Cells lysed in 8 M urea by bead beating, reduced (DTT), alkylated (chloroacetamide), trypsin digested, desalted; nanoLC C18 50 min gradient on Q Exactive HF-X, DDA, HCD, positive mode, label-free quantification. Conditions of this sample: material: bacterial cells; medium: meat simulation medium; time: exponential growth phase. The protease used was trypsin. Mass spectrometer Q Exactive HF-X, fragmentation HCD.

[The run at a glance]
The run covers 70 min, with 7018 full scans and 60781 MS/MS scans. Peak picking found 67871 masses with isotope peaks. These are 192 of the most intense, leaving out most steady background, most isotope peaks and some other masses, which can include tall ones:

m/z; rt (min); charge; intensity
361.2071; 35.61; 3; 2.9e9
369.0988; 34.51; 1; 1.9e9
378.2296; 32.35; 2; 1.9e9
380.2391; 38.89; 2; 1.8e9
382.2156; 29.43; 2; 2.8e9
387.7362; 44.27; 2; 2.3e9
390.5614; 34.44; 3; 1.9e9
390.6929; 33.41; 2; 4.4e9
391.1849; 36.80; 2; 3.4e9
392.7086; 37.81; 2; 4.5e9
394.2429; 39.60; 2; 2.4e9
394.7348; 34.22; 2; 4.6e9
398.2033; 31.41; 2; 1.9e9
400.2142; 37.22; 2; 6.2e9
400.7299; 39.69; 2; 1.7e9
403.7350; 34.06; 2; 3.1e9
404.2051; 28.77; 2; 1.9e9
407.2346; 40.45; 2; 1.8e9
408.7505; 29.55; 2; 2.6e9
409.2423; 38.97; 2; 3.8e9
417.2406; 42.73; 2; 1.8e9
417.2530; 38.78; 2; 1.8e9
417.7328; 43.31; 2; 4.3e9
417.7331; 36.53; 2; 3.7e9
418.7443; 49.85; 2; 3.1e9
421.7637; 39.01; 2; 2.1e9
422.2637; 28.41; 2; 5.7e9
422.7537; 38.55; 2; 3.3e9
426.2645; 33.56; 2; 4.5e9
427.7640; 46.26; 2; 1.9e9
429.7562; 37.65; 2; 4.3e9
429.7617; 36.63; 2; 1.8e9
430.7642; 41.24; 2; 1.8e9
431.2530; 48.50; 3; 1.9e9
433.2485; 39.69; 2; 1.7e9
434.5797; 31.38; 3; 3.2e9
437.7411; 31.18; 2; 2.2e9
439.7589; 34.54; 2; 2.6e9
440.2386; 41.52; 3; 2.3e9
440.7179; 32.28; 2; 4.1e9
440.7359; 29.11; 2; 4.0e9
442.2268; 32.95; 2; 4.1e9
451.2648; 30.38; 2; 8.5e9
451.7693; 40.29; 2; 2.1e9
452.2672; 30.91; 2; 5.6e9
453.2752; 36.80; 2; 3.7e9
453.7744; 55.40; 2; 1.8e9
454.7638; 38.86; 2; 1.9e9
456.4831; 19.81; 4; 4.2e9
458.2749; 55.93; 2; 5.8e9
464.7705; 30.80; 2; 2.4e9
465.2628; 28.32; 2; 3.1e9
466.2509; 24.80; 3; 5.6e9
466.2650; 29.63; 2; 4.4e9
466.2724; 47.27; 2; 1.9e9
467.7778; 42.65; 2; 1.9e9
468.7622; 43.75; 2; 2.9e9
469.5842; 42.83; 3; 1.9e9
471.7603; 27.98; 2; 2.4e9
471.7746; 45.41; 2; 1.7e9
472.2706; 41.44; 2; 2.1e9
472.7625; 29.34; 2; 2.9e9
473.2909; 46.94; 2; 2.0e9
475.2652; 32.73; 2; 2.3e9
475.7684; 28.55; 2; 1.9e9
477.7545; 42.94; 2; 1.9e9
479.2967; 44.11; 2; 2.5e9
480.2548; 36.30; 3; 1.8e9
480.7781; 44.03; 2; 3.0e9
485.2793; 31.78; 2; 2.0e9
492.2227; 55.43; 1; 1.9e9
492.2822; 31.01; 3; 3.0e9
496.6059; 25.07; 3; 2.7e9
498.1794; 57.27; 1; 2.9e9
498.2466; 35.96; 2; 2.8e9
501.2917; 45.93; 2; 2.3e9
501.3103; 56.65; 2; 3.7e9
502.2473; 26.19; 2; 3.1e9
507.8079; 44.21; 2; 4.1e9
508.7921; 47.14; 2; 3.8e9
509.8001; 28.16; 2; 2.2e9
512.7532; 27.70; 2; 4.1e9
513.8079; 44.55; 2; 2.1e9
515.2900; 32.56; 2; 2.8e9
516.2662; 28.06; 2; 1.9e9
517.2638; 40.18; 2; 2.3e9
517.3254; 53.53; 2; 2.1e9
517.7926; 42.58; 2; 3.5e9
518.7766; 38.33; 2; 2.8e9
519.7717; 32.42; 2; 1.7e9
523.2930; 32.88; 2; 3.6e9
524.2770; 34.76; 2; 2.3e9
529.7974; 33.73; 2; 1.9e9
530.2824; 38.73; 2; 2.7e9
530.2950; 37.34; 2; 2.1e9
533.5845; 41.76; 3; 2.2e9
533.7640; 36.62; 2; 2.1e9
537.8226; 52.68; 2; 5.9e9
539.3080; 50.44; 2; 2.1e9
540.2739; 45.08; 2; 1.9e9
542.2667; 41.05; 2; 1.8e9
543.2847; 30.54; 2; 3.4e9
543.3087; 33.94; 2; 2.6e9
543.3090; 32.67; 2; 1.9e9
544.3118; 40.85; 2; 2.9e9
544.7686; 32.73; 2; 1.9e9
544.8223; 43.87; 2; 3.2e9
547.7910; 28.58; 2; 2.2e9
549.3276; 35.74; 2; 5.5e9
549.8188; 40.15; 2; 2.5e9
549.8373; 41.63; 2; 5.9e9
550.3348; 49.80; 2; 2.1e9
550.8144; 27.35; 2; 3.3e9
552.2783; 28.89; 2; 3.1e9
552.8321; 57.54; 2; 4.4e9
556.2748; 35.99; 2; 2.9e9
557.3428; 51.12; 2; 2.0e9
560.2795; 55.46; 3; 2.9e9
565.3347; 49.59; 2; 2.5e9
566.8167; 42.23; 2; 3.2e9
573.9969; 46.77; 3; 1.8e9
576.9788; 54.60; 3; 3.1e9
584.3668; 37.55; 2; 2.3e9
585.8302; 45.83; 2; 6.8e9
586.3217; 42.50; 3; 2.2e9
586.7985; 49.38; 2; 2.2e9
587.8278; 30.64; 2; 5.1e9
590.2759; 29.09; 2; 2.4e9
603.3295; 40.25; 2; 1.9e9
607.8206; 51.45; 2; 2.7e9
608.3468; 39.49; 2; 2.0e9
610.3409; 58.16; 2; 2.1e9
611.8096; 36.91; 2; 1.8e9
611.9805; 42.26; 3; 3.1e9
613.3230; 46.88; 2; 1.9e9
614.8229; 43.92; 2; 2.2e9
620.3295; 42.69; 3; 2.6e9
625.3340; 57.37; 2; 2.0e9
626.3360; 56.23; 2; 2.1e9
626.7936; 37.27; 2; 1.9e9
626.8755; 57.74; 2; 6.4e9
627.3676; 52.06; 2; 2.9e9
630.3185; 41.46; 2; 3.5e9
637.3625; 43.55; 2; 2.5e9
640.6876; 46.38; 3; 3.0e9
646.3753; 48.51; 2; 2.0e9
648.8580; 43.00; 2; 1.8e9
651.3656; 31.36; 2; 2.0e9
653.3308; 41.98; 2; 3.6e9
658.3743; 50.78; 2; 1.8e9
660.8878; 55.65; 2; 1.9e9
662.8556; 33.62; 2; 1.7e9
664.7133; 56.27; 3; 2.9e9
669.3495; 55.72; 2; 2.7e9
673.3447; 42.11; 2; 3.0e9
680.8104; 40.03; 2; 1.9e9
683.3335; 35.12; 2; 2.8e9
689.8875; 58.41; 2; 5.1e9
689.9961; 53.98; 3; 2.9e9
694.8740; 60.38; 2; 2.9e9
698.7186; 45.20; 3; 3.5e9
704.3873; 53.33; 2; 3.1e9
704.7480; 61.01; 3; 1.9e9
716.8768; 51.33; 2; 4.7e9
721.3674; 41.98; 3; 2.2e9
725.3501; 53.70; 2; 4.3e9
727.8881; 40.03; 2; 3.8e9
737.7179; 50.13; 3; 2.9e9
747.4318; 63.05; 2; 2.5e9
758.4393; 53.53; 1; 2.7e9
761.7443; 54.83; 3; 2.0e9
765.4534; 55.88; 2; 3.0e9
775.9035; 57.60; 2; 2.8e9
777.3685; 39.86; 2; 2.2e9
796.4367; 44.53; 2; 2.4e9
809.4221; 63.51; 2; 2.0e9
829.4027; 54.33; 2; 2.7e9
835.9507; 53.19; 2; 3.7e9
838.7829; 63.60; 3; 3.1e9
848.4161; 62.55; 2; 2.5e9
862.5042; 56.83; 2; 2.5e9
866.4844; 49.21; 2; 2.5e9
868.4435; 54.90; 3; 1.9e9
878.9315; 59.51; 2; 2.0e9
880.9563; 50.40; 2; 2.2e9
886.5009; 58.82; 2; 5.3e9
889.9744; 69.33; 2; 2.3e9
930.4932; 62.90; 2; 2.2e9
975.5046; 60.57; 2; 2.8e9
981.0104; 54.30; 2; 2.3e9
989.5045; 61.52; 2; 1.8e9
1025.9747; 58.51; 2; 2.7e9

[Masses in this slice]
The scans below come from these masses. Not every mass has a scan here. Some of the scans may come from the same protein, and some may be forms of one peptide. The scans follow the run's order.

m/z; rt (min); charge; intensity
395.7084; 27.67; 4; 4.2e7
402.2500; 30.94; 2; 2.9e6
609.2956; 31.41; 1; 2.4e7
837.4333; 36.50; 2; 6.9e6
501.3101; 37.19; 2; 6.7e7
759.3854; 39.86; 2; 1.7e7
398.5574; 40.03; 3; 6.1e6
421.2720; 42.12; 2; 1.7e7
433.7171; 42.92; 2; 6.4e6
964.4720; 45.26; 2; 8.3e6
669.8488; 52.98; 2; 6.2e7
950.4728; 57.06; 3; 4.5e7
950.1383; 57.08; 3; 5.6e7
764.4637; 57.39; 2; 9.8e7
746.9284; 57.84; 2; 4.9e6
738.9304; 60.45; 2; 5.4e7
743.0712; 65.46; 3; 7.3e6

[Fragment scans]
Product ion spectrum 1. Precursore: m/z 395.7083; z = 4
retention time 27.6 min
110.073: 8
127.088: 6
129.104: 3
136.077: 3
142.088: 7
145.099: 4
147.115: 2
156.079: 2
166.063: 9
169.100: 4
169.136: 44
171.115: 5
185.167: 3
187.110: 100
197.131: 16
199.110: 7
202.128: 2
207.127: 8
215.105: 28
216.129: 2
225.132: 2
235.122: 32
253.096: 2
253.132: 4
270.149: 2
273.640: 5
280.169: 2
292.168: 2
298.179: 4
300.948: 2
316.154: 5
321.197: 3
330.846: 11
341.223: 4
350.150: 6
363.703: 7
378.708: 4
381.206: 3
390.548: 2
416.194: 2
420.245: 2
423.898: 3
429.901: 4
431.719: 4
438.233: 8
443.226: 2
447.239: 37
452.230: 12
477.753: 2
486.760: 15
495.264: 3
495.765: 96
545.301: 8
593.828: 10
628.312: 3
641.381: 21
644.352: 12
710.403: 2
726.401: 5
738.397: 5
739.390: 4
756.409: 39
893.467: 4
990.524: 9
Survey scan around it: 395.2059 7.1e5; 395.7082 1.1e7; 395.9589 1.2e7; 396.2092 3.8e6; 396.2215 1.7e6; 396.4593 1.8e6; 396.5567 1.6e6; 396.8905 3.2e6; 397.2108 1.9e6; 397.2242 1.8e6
Possible sequences: no confident match

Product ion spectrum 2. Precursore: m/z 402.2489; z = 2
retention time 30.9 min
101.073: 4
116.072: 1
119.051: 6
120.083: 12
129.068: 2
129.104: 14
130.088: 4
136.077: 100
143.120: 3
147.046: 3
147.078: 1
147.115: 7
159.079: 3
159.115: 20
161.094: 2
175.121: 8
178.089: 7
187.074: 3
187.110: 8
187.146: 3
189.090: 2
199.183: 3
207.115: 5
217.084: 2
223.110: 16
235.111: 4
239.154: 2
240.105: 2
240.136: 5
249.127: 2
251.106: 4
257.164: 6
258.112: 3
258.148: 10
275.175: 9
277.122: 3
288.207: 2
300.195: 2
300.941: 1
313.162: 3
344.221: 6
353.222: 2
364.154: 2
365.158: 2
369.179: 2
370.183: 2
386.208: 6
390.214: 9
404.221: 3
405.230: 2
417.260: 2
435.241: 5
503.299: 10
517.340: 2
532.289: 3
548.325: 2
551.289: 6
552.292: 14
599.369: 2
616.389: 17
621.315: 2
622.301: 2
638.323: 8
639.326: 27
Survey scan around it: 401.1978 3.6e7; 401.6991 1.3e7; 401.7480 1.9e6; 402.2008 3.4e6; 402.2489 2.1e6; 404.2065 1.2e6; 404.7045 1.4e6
Possible sequences: {"SVIISQR picked at isotope +1": "90%"}
What each peak is:
| m/z | ion |
|---|---|
| 159.115 | a2 |
| 616.389 | y5 |
| 503.299 | y4 |
| 390.214 | y3 |
| 175.121 | y1 |
| 187.110 | b2 |
| 101.073 | imm. Q |
| 300.195 | b3 |

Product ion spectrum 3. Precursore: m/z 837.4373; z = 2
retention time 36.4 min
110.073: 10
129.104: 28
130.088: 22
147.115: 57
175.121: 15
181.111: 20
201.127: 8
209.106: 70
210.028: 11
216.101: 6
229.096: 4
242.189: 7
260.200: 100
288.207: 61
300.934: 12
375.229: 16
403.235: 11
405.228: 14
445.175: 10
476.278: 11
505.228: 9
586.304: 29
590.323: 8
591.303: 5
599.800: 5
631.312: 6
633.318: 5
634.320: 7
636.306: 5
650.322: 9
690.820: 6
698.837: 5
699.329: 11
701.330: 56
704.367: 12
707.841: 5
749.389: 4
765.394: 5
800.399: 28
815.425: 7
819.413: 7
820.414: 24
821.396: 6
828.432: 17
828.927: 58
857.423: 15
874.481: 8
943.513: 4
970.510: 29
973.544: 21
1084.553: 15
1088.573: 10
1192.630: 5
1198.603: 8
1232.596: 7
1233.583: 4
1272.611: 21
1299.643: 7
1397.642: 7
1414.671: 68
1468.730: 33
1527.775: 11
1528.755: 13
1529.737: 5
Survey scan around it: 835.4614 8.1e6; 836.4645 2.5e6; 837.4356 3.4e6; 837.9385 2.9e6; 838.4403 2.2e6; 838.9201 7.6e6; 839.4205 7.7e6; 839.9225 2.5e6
Possible sequences: {"RVNTDDVGLNNTDIK": "99%"}
What each peak is:
| m/z | ion |
|---|---|
| 260.200 | y2 |
| 1414.671 | b13 |
| 828.927 | parent-NH3²⁺ |
| 147.115 | y1 |
| 701.330 | b6 |
| 586.304 | b5 |
| 970.510 | b9 |
| 800.399 | b7 |
| 129.104 | y1-H2O |
| 130.088 | y1-NH3 |
| 973.544 | y9 |
| 828.432 | parent-H2O²⁺ |
| 375.229 | y3 |
| 857.423 | b8 |
| 1084.553 | b10 |
| 704.367 | y6 |
| 476.278 | y4 |
| 699.329 | b13-NH3²⁺ |
| 1088.573 | y10 |
| 445.175 | int(NNTD) |
| 650.322 | b12²⁺ |
| 874.481 | y8 |
| 1198.603 | b11 |
| 590.323 | y5 |
| 242.189 | y2-H2O |
| 1397.642 | b13-NH3 |
| 1299.643 | b12 |
| 216.101 | int(NT) |
| 698.837 | b13-H2O²⁺ |
| 599.800 | b11²⁺ |
| 707.841 | b13²⁺ |
| 229.096 | int(NN) |

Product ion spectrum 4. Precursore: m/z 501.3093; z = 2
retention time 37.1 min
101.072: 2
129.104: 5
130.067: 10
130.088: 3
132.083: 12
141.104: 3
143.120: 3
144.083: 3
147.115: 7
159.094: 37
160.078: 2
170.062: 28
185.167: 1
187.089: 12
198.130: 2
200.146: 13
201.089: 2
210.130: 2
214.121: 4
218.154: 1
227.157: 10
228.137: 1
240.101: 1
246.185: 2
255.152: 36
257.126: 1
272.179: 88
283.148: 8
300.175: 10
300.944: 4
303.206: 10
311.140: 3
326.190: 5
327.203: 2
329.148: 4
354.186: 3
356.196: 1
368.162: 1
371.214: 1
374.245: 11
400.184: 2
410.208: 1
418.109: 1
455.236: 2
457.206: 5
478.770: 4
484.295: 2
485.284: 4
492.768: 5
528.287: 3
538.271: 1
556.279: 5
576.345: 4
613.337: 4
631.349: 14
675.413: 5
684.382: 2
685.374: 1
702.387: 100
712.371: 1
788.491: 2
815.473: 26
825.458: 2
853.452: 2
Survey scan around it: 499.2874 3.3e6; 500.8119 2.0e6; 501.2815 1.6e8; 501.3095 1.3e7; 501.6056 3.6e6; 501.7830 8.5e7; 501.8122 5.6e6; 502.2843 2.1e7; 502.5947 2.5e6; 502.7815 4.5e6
Possible sequences: {"GGVIVTSAVAK": "90%"}
What each peak is:
| m/z | ion |
|---|---|
| 147.115 | y1 |
| 129.104 | y1-H2O |
| 675.413 | y7 |
| 214.121 | b3 |
| 576.345 | y6 |
| 130.088 | y1-NH3 |
| 788.491 | y8 |
| 327.203 | b4 |
| 218.154 | y2 |
Probably co-isolated: WIAEQAGVK, 2+, precursor 501.28. Ions: y2 246.185, b2 300.175, y3 303.206, b3 371.214, y4 374.245, y6 631.349, y7 702.387, y8 815.473

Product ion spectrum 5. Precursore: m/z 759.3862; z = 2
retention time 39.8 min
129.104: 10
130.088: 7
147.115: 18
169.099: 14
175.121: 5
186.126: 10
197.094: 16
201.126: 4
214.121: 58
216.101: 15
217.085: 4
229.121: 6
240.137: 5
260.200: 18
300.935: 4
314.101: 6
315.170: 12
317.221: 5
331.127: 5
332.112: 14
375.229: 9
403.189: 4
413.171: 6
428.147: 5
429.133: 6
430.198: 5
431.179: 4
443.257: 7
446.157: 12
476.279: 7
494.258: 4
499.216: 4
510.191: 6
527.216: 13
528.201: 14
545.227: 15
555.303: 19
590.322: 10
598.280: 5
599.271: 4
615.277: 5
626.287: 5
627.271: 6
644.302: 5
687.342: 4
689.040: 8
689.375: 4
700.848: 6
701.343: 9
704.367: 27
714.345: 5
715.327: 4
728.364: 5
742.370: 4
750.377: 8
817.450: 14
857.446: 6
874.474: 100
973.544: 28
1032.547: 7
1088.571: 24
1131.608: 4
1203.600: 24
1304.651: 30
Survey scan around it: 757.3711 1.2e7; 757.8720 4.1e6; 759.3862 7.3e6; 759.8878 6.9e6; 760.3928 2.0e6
Against scan 3, the neutral mass is about 156.10 Da lighter. Recurring here: scan 3's y2, y3, y4, y5, y6, y8, y9 and y10. Moved by the same mass: scan 3's b5 to 430.198 (b4 here), b6 to 545.227 (b5 here), b7 to 644.302 (b6 here).
Possible sequences: {"VNTDDVGLNNTDIK": "98%"}
What each peak is:
| m/z | ion |
|---|---|
| 874.474 | y8 |
| 214.121 | b2 |
| 1304.651 | y12 |
| 973.544 | y9 |
| 704.367 | y6 |
| 1203.600 | y11 |
| 1088.571 | y10 |
| 147.115 | y1 |
| 260.200 | y2 |
| 197.094 | b2-NH3 |
| 545.227 | b5 |
| 216.101 | int(NT) |
| 332.112 | int(TDD) |
| 817.450 | y7 |
| 528.201 | b5-NH3 |
| 527.216 | b5-H2O |
| 315.170 | b3 |
| 446.157 | int(NTDD) |
| 129.104 | y1-H2O |
| 590.322 | y5 |
| 186.126 | a2 |
| 701.343 | y13-NH3²⁺ |
| 375.229 | y3 |
| 750.377 | parent-H2O²⁺ |
| 130.088 | y1-NH3 |
| 476.279 | y4 |
| 413.171 | b4-NH3 |
| 229.121 | int(DI) |
| 627.271 | b6-NH3 |
| 857.446 | y8-NH3 |
| 700.848 | y13-H2O²⁺ |
| 314.101 | int(TDD-H2O) |
| 331.127 | int(NTD) |
| 430.198 | b4 |
| 626.287 | b6-H2O |
| 644.302 | b6 |
| 687.342 | y6-NH3 |
| 217.085 | int(TD) |
| 201.126 | int(DI-CO) |

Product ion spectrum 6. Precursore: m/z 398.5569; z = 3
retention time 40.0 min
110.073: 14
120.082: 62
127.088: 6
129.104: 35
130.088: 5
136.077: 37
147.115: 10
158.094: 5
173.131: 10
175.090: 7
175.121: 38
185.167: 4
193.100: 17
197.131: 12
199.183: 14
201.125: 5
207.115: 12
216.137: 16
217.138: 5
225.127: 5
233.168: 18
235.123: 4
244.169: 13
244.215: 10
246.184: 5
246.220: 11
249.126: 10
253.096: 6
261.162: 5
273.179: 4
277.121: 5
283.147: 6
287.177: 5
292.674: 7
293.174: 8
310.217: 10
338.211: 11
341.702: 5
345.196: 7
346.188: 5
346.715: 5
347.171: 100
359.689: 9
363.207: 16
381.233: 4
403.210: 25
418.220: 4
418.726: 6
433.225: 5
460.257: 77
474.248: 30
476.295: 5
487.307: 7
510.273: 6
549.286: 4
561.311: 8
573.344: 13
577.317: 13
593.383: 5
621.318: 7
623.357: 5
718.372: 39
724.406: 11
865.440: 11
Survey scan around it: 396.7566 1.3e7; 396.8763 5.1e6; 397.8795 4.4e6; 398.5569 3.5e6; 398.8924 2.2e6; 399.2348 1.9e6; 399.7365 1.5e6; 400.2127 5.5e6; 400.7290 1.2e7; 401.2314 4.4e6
Possible sequences: {"ISKFPFAGNGR": "99%"}
What each peak is:
| m/z | ion |
|---|---|
| 120.082 | imm. F |
| 718.372 | y7 |
| 175.121 | y1 |
| 474.248 | y5 |
| 403.210 | y4 |
| 363.207 | int(SKF) |
| 573.344 | b5 |
| 865.440 | y8 |
| 173.131 | a2 |
| 359.689 | y7²⁺ |
| 621.318 | y6 |
| 345.196 | int(SKF-H2O) |
| 510.273 | b10²⁺ |
| 201.125 | b2 |
| 287.177 | b5²⁺ |
| 346.188 | y3 |
| 158.094 | y1-NH3 |
| 433.225 | y8²⁺ |
| 476.295 | b4 |

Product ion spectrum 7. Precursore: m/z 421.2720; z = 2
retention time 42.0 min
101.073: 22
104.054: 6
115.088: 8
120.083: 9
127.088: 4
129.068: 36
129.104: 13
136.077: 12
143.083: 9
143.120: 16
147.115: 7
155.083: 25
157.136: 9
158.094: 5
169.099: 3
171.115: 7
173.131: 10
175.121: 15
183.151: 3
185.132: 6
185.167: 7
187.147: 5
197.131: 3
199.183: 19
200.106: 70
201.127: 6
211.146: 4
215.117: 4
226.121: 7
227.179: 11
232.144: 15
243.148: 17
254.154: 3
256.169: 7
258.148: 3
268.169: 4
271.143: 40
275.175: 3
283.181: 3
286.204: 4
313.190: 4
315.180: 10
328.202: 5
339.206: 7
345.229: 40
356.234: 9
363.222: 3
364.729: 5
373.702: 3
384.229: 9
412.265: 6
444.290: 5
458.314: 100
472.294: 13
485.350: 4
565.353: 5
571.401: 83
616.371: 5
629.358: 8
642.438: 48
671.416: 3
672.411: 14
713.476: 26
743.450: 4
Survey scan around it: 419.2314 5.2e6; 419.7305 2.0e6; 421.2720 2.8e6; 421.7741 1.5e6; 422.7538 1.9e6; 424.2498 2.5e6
Possible sequences: {"GAAAIIIGR": "99%"}
What each peak is:
| m/z | ion |
|---|---|
| 458.314 | y4 |
| 571.401 | y5 |
| 200.106 | b3 |
| 642.438 | y6 |
| 345.229 | y3 |
| 271.143 | b4 |
| 129.068 | b2 |
| 713.476 | y7 |
| 101.073 | a2 |
| 199.183 | int(II-CO) |
| 243.148 | a4 |
| 143.120 | int(IG-CO) |
| 175.121 | y1 |
| 232.144 | y2 |
| 227.179 | int(II) |
| 157.136 | int(AI-CO) |
| 384.229 | b5 |
| 356.234 | a5 |
| 143.083 | int(AA) |
| 115.088 | int(AA-CO) |
| 171.115 | int(IG) |
| 256.169 | int(AAI) |
| 185.132 | int(AI) |
| 412.265 | parent-H2O²⁺ |
| 328.202 | y3-NH3 |
| 158.094 | y1-NH3 |
| 286.204 | y5²⁺ |
| 215.117 | y2-NH3 |

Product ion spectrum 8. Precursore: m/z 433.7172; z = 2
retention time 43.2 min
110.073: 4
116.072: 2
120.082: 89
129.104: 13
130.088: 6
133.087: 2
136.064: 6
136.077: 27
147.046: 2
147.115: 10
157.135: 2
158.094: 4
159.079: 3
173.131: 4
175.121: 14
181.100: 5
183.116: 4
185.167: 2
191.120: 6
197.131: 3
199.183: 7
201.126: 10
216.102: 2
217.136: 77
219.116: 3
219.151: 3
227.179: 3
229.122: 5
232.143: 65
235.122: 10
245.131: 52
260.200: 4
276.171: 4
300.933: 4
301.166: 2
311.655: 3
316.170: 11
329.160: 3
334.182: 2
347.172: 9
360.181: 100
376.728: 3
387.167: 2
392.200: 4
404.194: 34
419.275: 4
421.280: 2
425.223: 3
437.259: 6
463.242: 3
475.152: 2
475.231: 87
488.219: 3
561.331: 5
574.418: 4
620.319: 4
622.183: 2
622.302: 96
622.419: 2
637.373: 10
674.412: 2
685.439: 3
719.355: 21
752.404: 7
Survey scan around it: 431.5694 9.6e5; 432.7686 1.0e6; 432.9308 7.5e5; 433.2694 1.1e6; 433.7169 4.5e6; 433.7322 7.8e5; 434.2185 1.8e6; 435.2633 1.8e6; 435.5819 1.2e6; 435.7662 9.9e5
Possible sequences: {"FPFAGN(+0.98)GR": "99%"}
What each peak is:
| m/z | ion |
|---|---|
| 360.181 | y7²⁺ |
| 622.302 | y6 |
| 120.082 | imm. F |
| 475.231 | y5 |
| 217.136 | a2 |
| 232.143 | y2 |
| 245.131 | b2 |
| 404.194 | y4 |
| 719.355 | y7 |
| 175.121 | y1 |
| 316.170 | int(PFA) |
| 347.172 | y3 |
| 191.120 | int(FA-CO) |
| 392.200 | b3 |
| 158.094 | y1-NH3 |
| 311.655 | y6²⁺ |
| 463.242 | b4 |
| 329.160 | y3-H2O |
| 488.219 | int(PFAGN(+0.98)) |
| 219.116 | int(FA) |
| 387.167 | y4-NH3 |

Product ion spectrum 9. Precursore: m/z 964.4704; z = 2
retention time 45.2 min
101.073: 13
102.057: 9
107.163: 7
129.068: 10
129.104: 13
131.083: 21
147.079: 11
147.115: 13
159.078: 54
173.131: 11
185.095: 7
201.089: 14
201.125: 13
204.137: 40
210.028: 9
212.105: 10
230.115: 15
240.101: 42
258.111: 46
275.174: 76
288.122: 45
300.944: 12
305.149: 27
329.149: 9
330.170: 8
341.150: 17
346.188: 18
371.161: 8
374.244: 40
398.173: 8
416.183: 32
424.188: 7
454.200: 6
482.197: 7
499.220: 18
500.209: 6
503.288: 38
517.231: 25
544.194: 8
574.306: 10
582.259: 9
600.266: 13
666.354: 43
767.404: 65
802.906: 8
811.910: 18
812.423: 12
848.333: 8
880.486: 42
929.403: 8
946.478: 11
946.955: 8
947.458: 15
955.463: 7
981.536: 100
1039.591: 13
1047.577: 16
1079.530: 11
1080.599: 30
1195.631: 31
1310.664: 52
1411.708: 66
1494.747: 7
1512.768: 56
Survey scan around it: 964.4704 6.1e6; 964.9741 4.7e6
Possible sequences: {"SAEQTTDDVTLTYEVAGK": "99%"}
What each peak is:
| m/z | ion |
|---|---|
| 981.536 | y9 |
| 275.174 | y3 |
| 1411.708 | y13 |
| 767.404 | y7 |
| 1512.768 | y14 |
| 159.078 | b2 |
| 1310.664 | y12 |
| 258.111 | int(EQ) |
| 288.122 | b3 |
| 666.354 | y6 |
| 880.486 | y8 |
| 240.101 | int(EQ-H2O) |
| 374.244 | y4 |
| 204.137 | y2 |
| 503.288 | y5 |
| 416.183 | b4 |
| 1195.631 | y11 |
| 1080.599 | y10 |
| 517.231 | b5 |
| 131.083 | a2 |
| 811.910 | y15-H2O²⁺ |
| 499.220 | b5-H2O |
| 230.115 | int(QT) |
| 201.089 | int(AE) |
| 101.073 | imm. Q |
| 129.104 | y1-H2O |
| 147.115 | y1 |
| 600.266 | b6-H2O |
| 201.125 | int(VT) |
| 173.131 | int(VT-CO) |
| 129.068 | int(AG) |
| 212.105 | int(QT-H2O) |
| 102.057 | imm. E |
| 329.149 | int(AEQ) |
| 929.403 | b9-H2O |
| 848.333 | b8 |
| 398.173 | b4-H2O |
| 955.463 | parent-H2O²⁺ |
| 1494.747 | y14-H2O |
| 500.209 | b5-NH3 |

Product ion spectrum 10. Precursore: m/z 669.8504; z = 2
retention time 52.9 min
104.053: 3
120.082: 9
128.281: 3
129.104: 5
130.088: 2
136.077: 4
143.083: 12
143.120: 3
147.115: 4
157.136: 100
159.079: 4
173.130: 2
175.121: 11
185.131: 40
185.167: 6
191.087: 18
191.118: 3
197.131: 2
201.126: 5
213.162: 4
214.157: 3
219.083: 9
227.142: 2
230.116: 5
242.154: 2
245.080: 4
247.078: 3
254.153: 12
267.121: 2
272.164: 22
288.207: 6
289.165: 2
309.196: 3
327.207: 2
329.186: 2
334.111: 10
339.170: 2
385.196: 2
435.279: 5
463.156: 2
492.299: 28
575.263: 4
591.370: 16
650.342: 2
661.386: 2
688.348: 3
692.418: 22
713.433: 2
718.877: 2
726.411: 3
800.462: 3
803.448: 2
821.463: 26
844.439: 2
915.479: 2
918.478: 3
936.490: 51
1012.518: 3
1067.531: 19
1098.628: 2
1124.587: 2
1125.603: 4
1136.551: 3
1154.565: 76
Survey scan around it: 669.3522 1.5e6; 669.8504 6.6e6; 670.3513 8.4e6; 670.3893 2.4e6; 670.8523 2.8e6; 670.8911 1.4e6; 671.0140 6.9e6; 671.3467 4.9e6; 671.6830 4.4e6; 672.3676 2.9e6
Possible sequences: {"AISMDETVGFIR": "99%"}
What each peak is:
| m/z | ion |
|---|---|
| 157.136 | a2 |
| 1154.565 | y10 |
| 936.490 | y8 |
| 185.131 | b2 |
| 492.299 | y4 |
| 821.463 | y7 |
| 272.164 | b3 |
| 692.418 | y6 |
| 1067.531 | y9 |
| 191.087 | int(SM-CO) |
| 591.370 | y5 |
| 254.153 | b3-H2O |
| 175.121 | y1 |
| 334.111 | int(SMD) |
| 120.082 | imm. F |
| 219.083 | int(SM) |
| 288.207 | y2 |
| 201.126 | int(IS) |
| 435.279 | y3 |
| 245.080 | int(DE) |
| 1136.551 | y10-H2O |
| 918.478 | y8-H2O |
| 104.053 | imm. M |
| 247.078 | int(MD) |
| 803.448 | y7-H2O |
| 463.156 | int(SMDE) |
| 385.196 | b4-H2O |
| 173.130 | int(IS-CO) |

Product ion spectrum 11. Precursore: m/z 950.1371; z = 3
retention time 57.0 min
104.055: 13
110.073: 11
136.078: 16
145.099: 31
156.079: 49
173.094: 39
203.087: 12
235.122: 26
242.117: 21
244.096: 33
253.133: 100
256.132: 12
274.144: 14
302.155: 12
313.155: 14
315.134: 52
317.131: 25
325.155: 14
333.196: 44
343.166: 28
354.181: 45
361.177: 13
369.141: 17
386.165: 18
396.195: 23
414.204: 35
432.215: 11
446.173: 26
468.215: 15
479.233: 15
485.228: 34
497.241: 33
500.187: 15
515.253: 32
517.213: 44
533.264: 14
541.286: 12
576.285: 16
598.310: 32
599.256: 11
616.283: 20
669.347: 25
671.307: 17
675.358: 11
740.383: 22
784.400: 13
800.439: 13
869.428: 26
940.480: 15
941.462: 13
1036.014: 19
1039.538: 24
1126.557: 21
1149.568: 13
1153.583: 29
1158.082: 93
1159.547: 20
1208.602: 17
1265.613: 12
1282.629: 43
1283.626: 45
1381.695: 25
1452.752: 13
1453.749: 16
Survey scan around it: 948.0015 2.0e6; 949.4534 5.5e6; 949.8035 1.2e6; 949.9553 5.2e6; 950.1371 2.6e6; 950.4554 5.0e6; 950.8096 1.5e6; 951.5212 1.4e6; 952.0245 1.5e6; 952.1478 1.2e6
Possible sequences: {"TATSATPFGLTTSGAELDWHQVQDWK picked at isotope +1": "90%"}
What each peak is:
| m/z | ion |
|---|---|
| 1158.082 | y20²⁺ |
| 333.196 | y2 |
| 173.094 | b2 |
| 414.204 | b5-H2O |
| 515.253 | b6-H2O |
| 145.099 | a2 |
| 343.166 | b4-H2O |
| 1126.557 | y8 |
| 1036.014 | y18²⁺ |
| 1208.602 | y21²⁺ |
| 576.285 | y4 |
| 940.480 | y7 |
| 533.264 | b6 |
| 274.144 | b3 |
| 1149.568 | y20-NH3²⁺ |
| 361.177 | b4 |
| 256.132 | b3-H2O |
| 302.155 | int(PFG) |
| 432.215 | b5 |
| 110.073 | imm. H |
| 675.358 | y5 |

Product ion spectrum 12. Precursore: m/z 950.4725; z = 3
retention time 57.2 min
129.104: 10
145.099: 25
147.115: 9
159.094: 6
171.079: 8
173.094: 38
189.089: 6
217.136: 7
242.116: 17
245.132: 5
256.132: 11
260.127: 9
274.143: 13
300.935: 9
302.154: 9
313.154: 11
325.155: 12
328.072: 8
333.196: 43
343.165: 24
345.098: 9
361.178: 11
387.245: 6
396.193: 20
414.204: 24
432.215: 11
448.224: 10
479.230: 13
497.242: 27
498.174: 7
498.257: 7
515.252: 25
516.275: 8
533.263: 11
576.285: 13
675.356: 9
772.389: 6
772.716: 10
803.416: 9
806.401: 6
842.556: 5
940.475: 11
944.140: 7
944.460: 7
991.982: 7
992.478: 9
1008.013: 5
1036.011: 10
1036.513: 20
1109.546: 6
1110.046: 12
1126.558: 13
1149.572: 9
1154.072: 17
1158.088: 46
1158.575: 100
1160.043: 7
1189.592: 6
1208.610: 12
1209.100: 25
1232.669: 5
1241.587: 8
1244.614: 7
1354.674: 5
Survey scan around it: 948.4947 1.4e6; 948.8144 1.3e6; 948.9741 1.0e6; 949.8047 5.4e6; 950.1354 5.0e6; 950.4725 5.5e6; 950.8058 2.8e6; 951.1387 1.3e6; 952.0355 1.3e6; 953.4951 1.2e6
Possible sequences: {"TATSATPFGLTTSGAELDWHQVQDWK picked at isotope +2": "99%"}
What each peak is:
| m/z | ion |
|---|---|
| 333.196 | y2 |
| 173.094 | b2 |
| 145.099 | a2 |
| 515.252 | b6-H2O |
| 414.204 | b5-H2O |
| 343.165 | b4-H2O |
| 1036.513 | y18²⁺ isotope |
| 242.116 | int(ATS-H2O) |
| 274.143 | b3 |
| 1126.558 | y8 |
| 576.285 | y4 |
| 1110.046 | y19²⁺ isotope |
| 361.178 | b4 |
| 432.215 | b5 |
| 256.132 | b3-H2O |
| 940.475 | y7 |
| 533.263 | b6 |
| 129.104 | y1-H2O |
| 1036.011 | y18²⁺ |
| 448.224 | y3 |
| 675.356 | y5 |
| 260.127 | int(ATS) |
| 803.416 | y6 |
| 302.154 | int(PFG) |
| 147.115 | y1 |
| 1241.587 | y9 |
| 159.094 | imm. W |
| 1109.546 | y19²⁺ |
| 1354.674 | y10 |

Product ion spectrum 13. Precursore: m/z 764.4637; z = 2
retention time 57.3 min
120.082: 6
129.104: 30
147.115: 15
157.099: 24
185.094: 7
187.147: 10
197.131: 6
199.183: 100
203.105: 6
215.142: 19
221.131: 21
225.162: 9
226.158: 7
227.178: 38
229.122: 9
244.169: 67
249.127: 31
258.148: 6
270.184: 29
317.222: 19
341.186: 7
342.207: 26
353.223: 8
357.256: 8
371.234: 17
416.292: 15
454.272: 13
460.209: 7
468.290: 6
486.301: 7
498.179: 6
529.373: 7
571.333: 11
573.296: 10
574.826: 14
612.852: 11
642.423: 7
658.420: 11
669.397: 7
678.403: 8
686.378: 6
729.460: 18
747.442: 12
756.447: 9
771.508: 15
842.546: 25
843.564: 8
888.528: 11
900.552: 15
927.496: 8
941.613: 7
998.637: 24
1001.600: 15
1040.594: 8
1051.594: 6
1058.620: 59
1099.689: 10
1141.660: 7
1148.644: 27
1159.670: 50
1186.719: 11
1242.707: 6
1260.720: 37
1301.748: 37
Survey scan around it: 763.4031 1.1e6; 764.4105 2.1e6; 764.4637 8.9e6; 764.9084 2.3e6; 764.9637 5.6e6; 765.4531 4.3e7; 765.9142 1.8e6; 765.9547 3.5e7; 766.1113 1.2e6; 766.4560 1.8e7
Possible sequences: {"IIDSTGVLSLTAIPK": "99%"}
What each peak is:
| m/z | ion |
|---|---|
| 199.183 | a2 |
| 244.169 | y2 |
| 227.178 | b2 |
| 1301.748 | y13 |
| 129.104 | y1-H2O |
| 342.207 | b3 |
| 842.546 | y8 |
| 998.637 | y10 |
| 729.460 | y7 |
| 147.115 | y1 |
| 1186.719 | y12 |
| 1099.689 | y11 |
| 357.256 | y3 |
| 642.423 | y6 |
| 226.158 | y2-H2O |
| 941.613 | y9 |
| 686.378 | b7 |
| 258.148 | int(TGV) |
Probably co-isolated: GVLTTGTEIEIVGLK, 2+, precursor 765.45. Ions: b2 157.099, b3 270.184, y3 317.222, b4 371.234, y4 416.292, y6 658.420, y7 771.508, y8 900.552, y9 1001.600, y10 1058.620, y11 1159.670, y12 1260.720

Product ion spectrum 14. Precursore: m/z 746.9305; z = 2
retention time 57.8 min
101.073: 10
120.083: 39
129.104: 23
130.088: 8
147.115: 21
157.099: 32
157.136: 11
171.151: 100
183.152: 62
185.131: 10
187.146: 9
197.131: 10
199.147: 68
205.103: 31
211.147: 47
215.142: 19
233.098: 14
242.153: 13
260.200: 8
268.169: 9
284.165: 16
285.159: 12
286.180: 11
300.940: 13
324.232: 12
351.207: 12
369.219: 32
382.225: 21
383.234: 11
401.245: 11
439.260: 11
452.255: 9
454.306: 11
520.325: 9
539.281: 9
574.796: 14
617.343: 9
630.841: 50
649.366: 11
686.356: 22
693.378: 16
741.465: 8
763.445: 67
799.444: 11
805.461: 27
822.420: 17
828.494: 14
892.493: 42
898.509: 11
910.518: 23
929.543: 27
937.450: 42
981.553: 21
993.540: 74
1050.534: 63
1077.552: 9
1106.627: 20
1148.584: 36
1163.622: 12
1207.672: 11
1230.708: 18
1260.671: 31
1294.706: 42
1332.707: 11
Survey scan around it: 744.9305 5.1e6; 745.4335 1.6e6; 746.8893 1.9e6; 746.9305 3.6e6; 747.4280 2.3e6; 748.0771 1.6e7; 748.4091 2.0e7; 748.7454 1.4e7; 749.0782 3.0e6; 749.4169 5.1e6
Possible sequences: {"VVSTLTSGVEM(+15.99)LLK": "99%"}
What each peak is:
| m/z | ion |
|---|---|
| 171.151 | a2 |
| 993.540 | y9 |
| 199.147 | b2 |
| 892.493 | y8 |
| 1294.706 | y12 |
| 369.219 | b4-H2O |
| 805.461 | y7 |
| 929.543 | y9-CH4SO |
| 129.104 | y1-H2O |
| 147.115 | y1 |
| 1106.627 | y10 |
| 1230.708 | y12-CH4SO |
| 828.494 | y8-CH4SO |
| 1207.672 | y11 |
| 649.366 | y5 |
| 401.245 | int(VSTL) |
| 286.180 | b3 |
| 520.325 | y4 |
| 268.169 | b3-H2O |
| 260.200 | y2 |
| 741.465 | y7-CH4SO |
| 130.088 | y1-NH3 |

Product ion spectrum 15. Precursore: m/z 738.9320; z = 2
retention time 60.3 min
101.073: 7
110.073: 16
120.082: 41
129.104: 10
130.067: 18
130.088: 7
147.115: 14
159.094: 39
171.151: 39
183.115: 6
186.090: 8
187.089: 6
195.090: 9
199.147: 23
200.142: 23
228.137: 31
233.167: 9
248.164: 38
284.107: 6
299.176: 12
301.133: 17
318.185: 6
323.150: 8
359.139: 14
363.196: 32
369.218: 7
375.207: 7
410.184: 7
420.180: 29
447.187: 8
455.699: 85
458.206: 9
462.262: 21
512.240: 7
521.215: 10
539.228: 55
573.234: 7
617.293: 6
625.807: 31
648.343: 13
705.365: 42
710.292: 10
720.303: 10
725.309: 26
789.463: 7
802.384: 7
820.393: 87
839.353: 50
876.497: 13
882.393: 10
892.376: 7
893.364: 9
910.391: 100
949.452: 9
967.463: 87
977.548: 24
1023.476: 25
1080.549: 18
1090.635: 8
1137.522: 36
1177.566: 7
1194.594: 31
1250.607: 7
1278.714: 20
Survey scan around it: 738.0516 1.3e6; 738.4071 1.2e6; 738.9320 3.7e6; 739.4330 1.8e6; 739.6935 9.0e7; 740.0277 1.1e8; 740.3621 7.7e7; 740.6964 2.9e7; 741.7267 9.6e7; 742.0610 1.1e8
Compared with scan 14, this peptide measures about 16.00 Da lighter. The peaks in common include that scan's b2 and y1. Shifted by that mass: scan 14's y7 to 789.463, y8 to 876.497, y9 to 977.548, y10 to 1090.635, y12 to 1278.714.
Possible sequences: {"VVSTLTSGVEMLLK": "90%"}
What each peak is:
| m/z | ion |
|---|---|
| 171.151 | a2 |
| 977.548 | y9 |
| 199.147 | b2 |
| 1278.714 | y12 |
| 147.115 | y1 |
| 876.497 | y8 |
| 129.104 | y1-H2O |
| 1090.635 | y10 |
| 789.463 | y7 |
| 369.218 | b4-H2O |
| 130.088 | y1-NH3 |

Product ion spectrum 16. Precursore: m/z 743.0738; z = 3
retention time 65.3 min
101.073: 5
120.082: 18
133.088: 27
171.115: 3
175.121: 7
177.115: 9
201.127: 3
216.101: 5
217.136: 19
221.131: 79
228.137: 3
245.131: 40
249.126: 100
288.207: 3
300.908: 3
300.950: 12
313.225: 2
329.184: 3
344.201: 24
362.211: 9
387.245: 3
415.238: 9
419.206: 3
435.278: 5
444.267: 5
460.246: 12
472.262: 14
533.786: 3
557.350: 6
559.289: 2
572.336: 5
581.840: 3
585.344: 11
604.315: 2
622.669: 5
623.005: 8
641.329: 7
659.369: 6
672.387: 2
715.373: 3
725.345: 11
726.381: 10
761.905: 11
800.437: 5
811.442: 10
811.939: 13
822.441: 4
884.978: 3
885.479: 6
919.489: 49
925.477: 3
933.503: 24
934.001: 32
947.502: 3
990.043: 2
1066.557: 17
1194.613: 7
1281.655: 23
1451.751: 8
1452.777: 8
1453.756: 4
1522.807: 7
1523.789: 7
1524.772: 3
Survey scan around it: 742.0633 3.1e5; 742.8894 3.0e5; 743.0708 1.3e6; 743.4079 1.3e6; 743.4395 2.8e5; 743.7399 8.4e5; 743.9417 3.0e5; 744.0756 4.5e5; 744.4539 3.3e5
Possible sequences: {"TFIPFVAGISQFPYSHFLR": "99%"}
What each peak is:
| m/z | ion |
|---|---|
| 249.126 | b2 |
| 221.131 | a2 |
| 919.489 | y7 |
| 245.131 | int(PF) |
| 934.001 | y16²⁺ isotope |
| 344.201 | b3-H2O |
| 933.503 | y16²⁺ |
| 1281.655 | y10 |
| 217.136 | int(PF-CO) |
| 120.082 | imm. F |
| 1066.557 | y8 |
| 472.262 | int(PFVAG) |
| 811.939 | y14²⁺ isotope |
| 460.246 | y7²⁺ |
| 585.344 | int(PFVAGI) |
| 761.905 | y13²⁺ |
| 811.442 | y14²⁺ |
| 726.381 | y12²⁺ |
| 362.211 | b3 |
| 415.238 | int(PFVA) |
| 1451.751 | y12 |
| 623.005 | y16³⁺ isotope |
| 1522.807 | y13 |
| 175.121 | y1 |
| 641.329 | y10²⁺ |
| 1194.613 | y9 |
| 659.369 | y5 |
| 622.669 | y16³⁺ |
| 216.101 | int(SQ) |
| 572.336 | y4 |
| 435.278 | y3 |
| 101.073 | imm. Q |
| 822.441 | y6 |
| 329.184 | int(ISQ) |
| 201.127 | int(IS) |
| 171.115 | int(VA) |
| 288.207 | y2 |
| 228.137 | int(VAG) |
| 884.978 | y15²⁺ |
| 533.786 | y8²⁺ |
| 990.043 | y17²⁺ |

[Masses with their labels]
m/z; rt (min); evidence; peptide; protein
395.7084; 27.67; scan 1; no label; -
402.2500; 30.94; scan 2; SVIISQR picked at isotope +1; VTT domain-containing protein (A0AB35FXA5)
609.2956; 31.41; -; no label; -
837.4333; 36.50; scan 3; RVNTDDVGLNNTDIK; lpdA
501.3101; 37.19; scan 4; GGVIVTSAVAK; lpdA
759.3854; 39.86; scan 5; VNTDDVGLNNTDIK; lpdA
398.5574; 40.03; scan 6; ISKFPFAGNGR; lpdA
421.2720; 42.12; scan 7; GAAAIIIGR; VTT domain-containing protein (A0AB35FXA5)
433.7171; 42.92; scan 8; FPFAGN(+0.98)GR; lpdA
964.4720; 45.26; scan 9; SAEQTTDDVTLTYEVAGK; lpdA
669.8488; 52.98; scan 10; AISMDETVGFIR; lpdA
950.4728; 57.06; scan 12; TATSATPFGLTTSGAELDWHQVQDWK picked at isotope +2; lpdA
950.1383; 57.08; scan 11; TATSATPFGLTTSGAELDWHQVQDWK picked at isotope +1; lpdA
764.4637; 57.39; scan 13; IIDSTGVLSLTAIPK; lpdA
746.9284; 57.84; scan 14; VVSTLTSGVEM(+15.99)LLK; lpdA
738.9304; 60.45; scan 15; VVSTLTSGVEMLLK; lpdA
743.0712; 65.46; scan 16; TFIPFVAGISQFPYSHFLR; VTT domain-containing protein (A0AB35FXA5)

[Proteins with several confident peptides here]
- Scans 2, 7 and 16: 3 peptides of VTT domain-containing protein (KII88_01180, A0AB35FXA5). These scans cover residues 125-133, 140-158 and 210-216 of its 225 residues.
- Scans 3, 4, 5, 6, 8, 9, 10, 11, 12, 13, 14 and 15: 10 peptides of Dihydrolipoyl dehydrogenase (lpdA, A0AB35G0N3). These scans cover residues 67-92, 96-109, 164-178, 232-260, 276-290 and 379-401 of its 469 residues.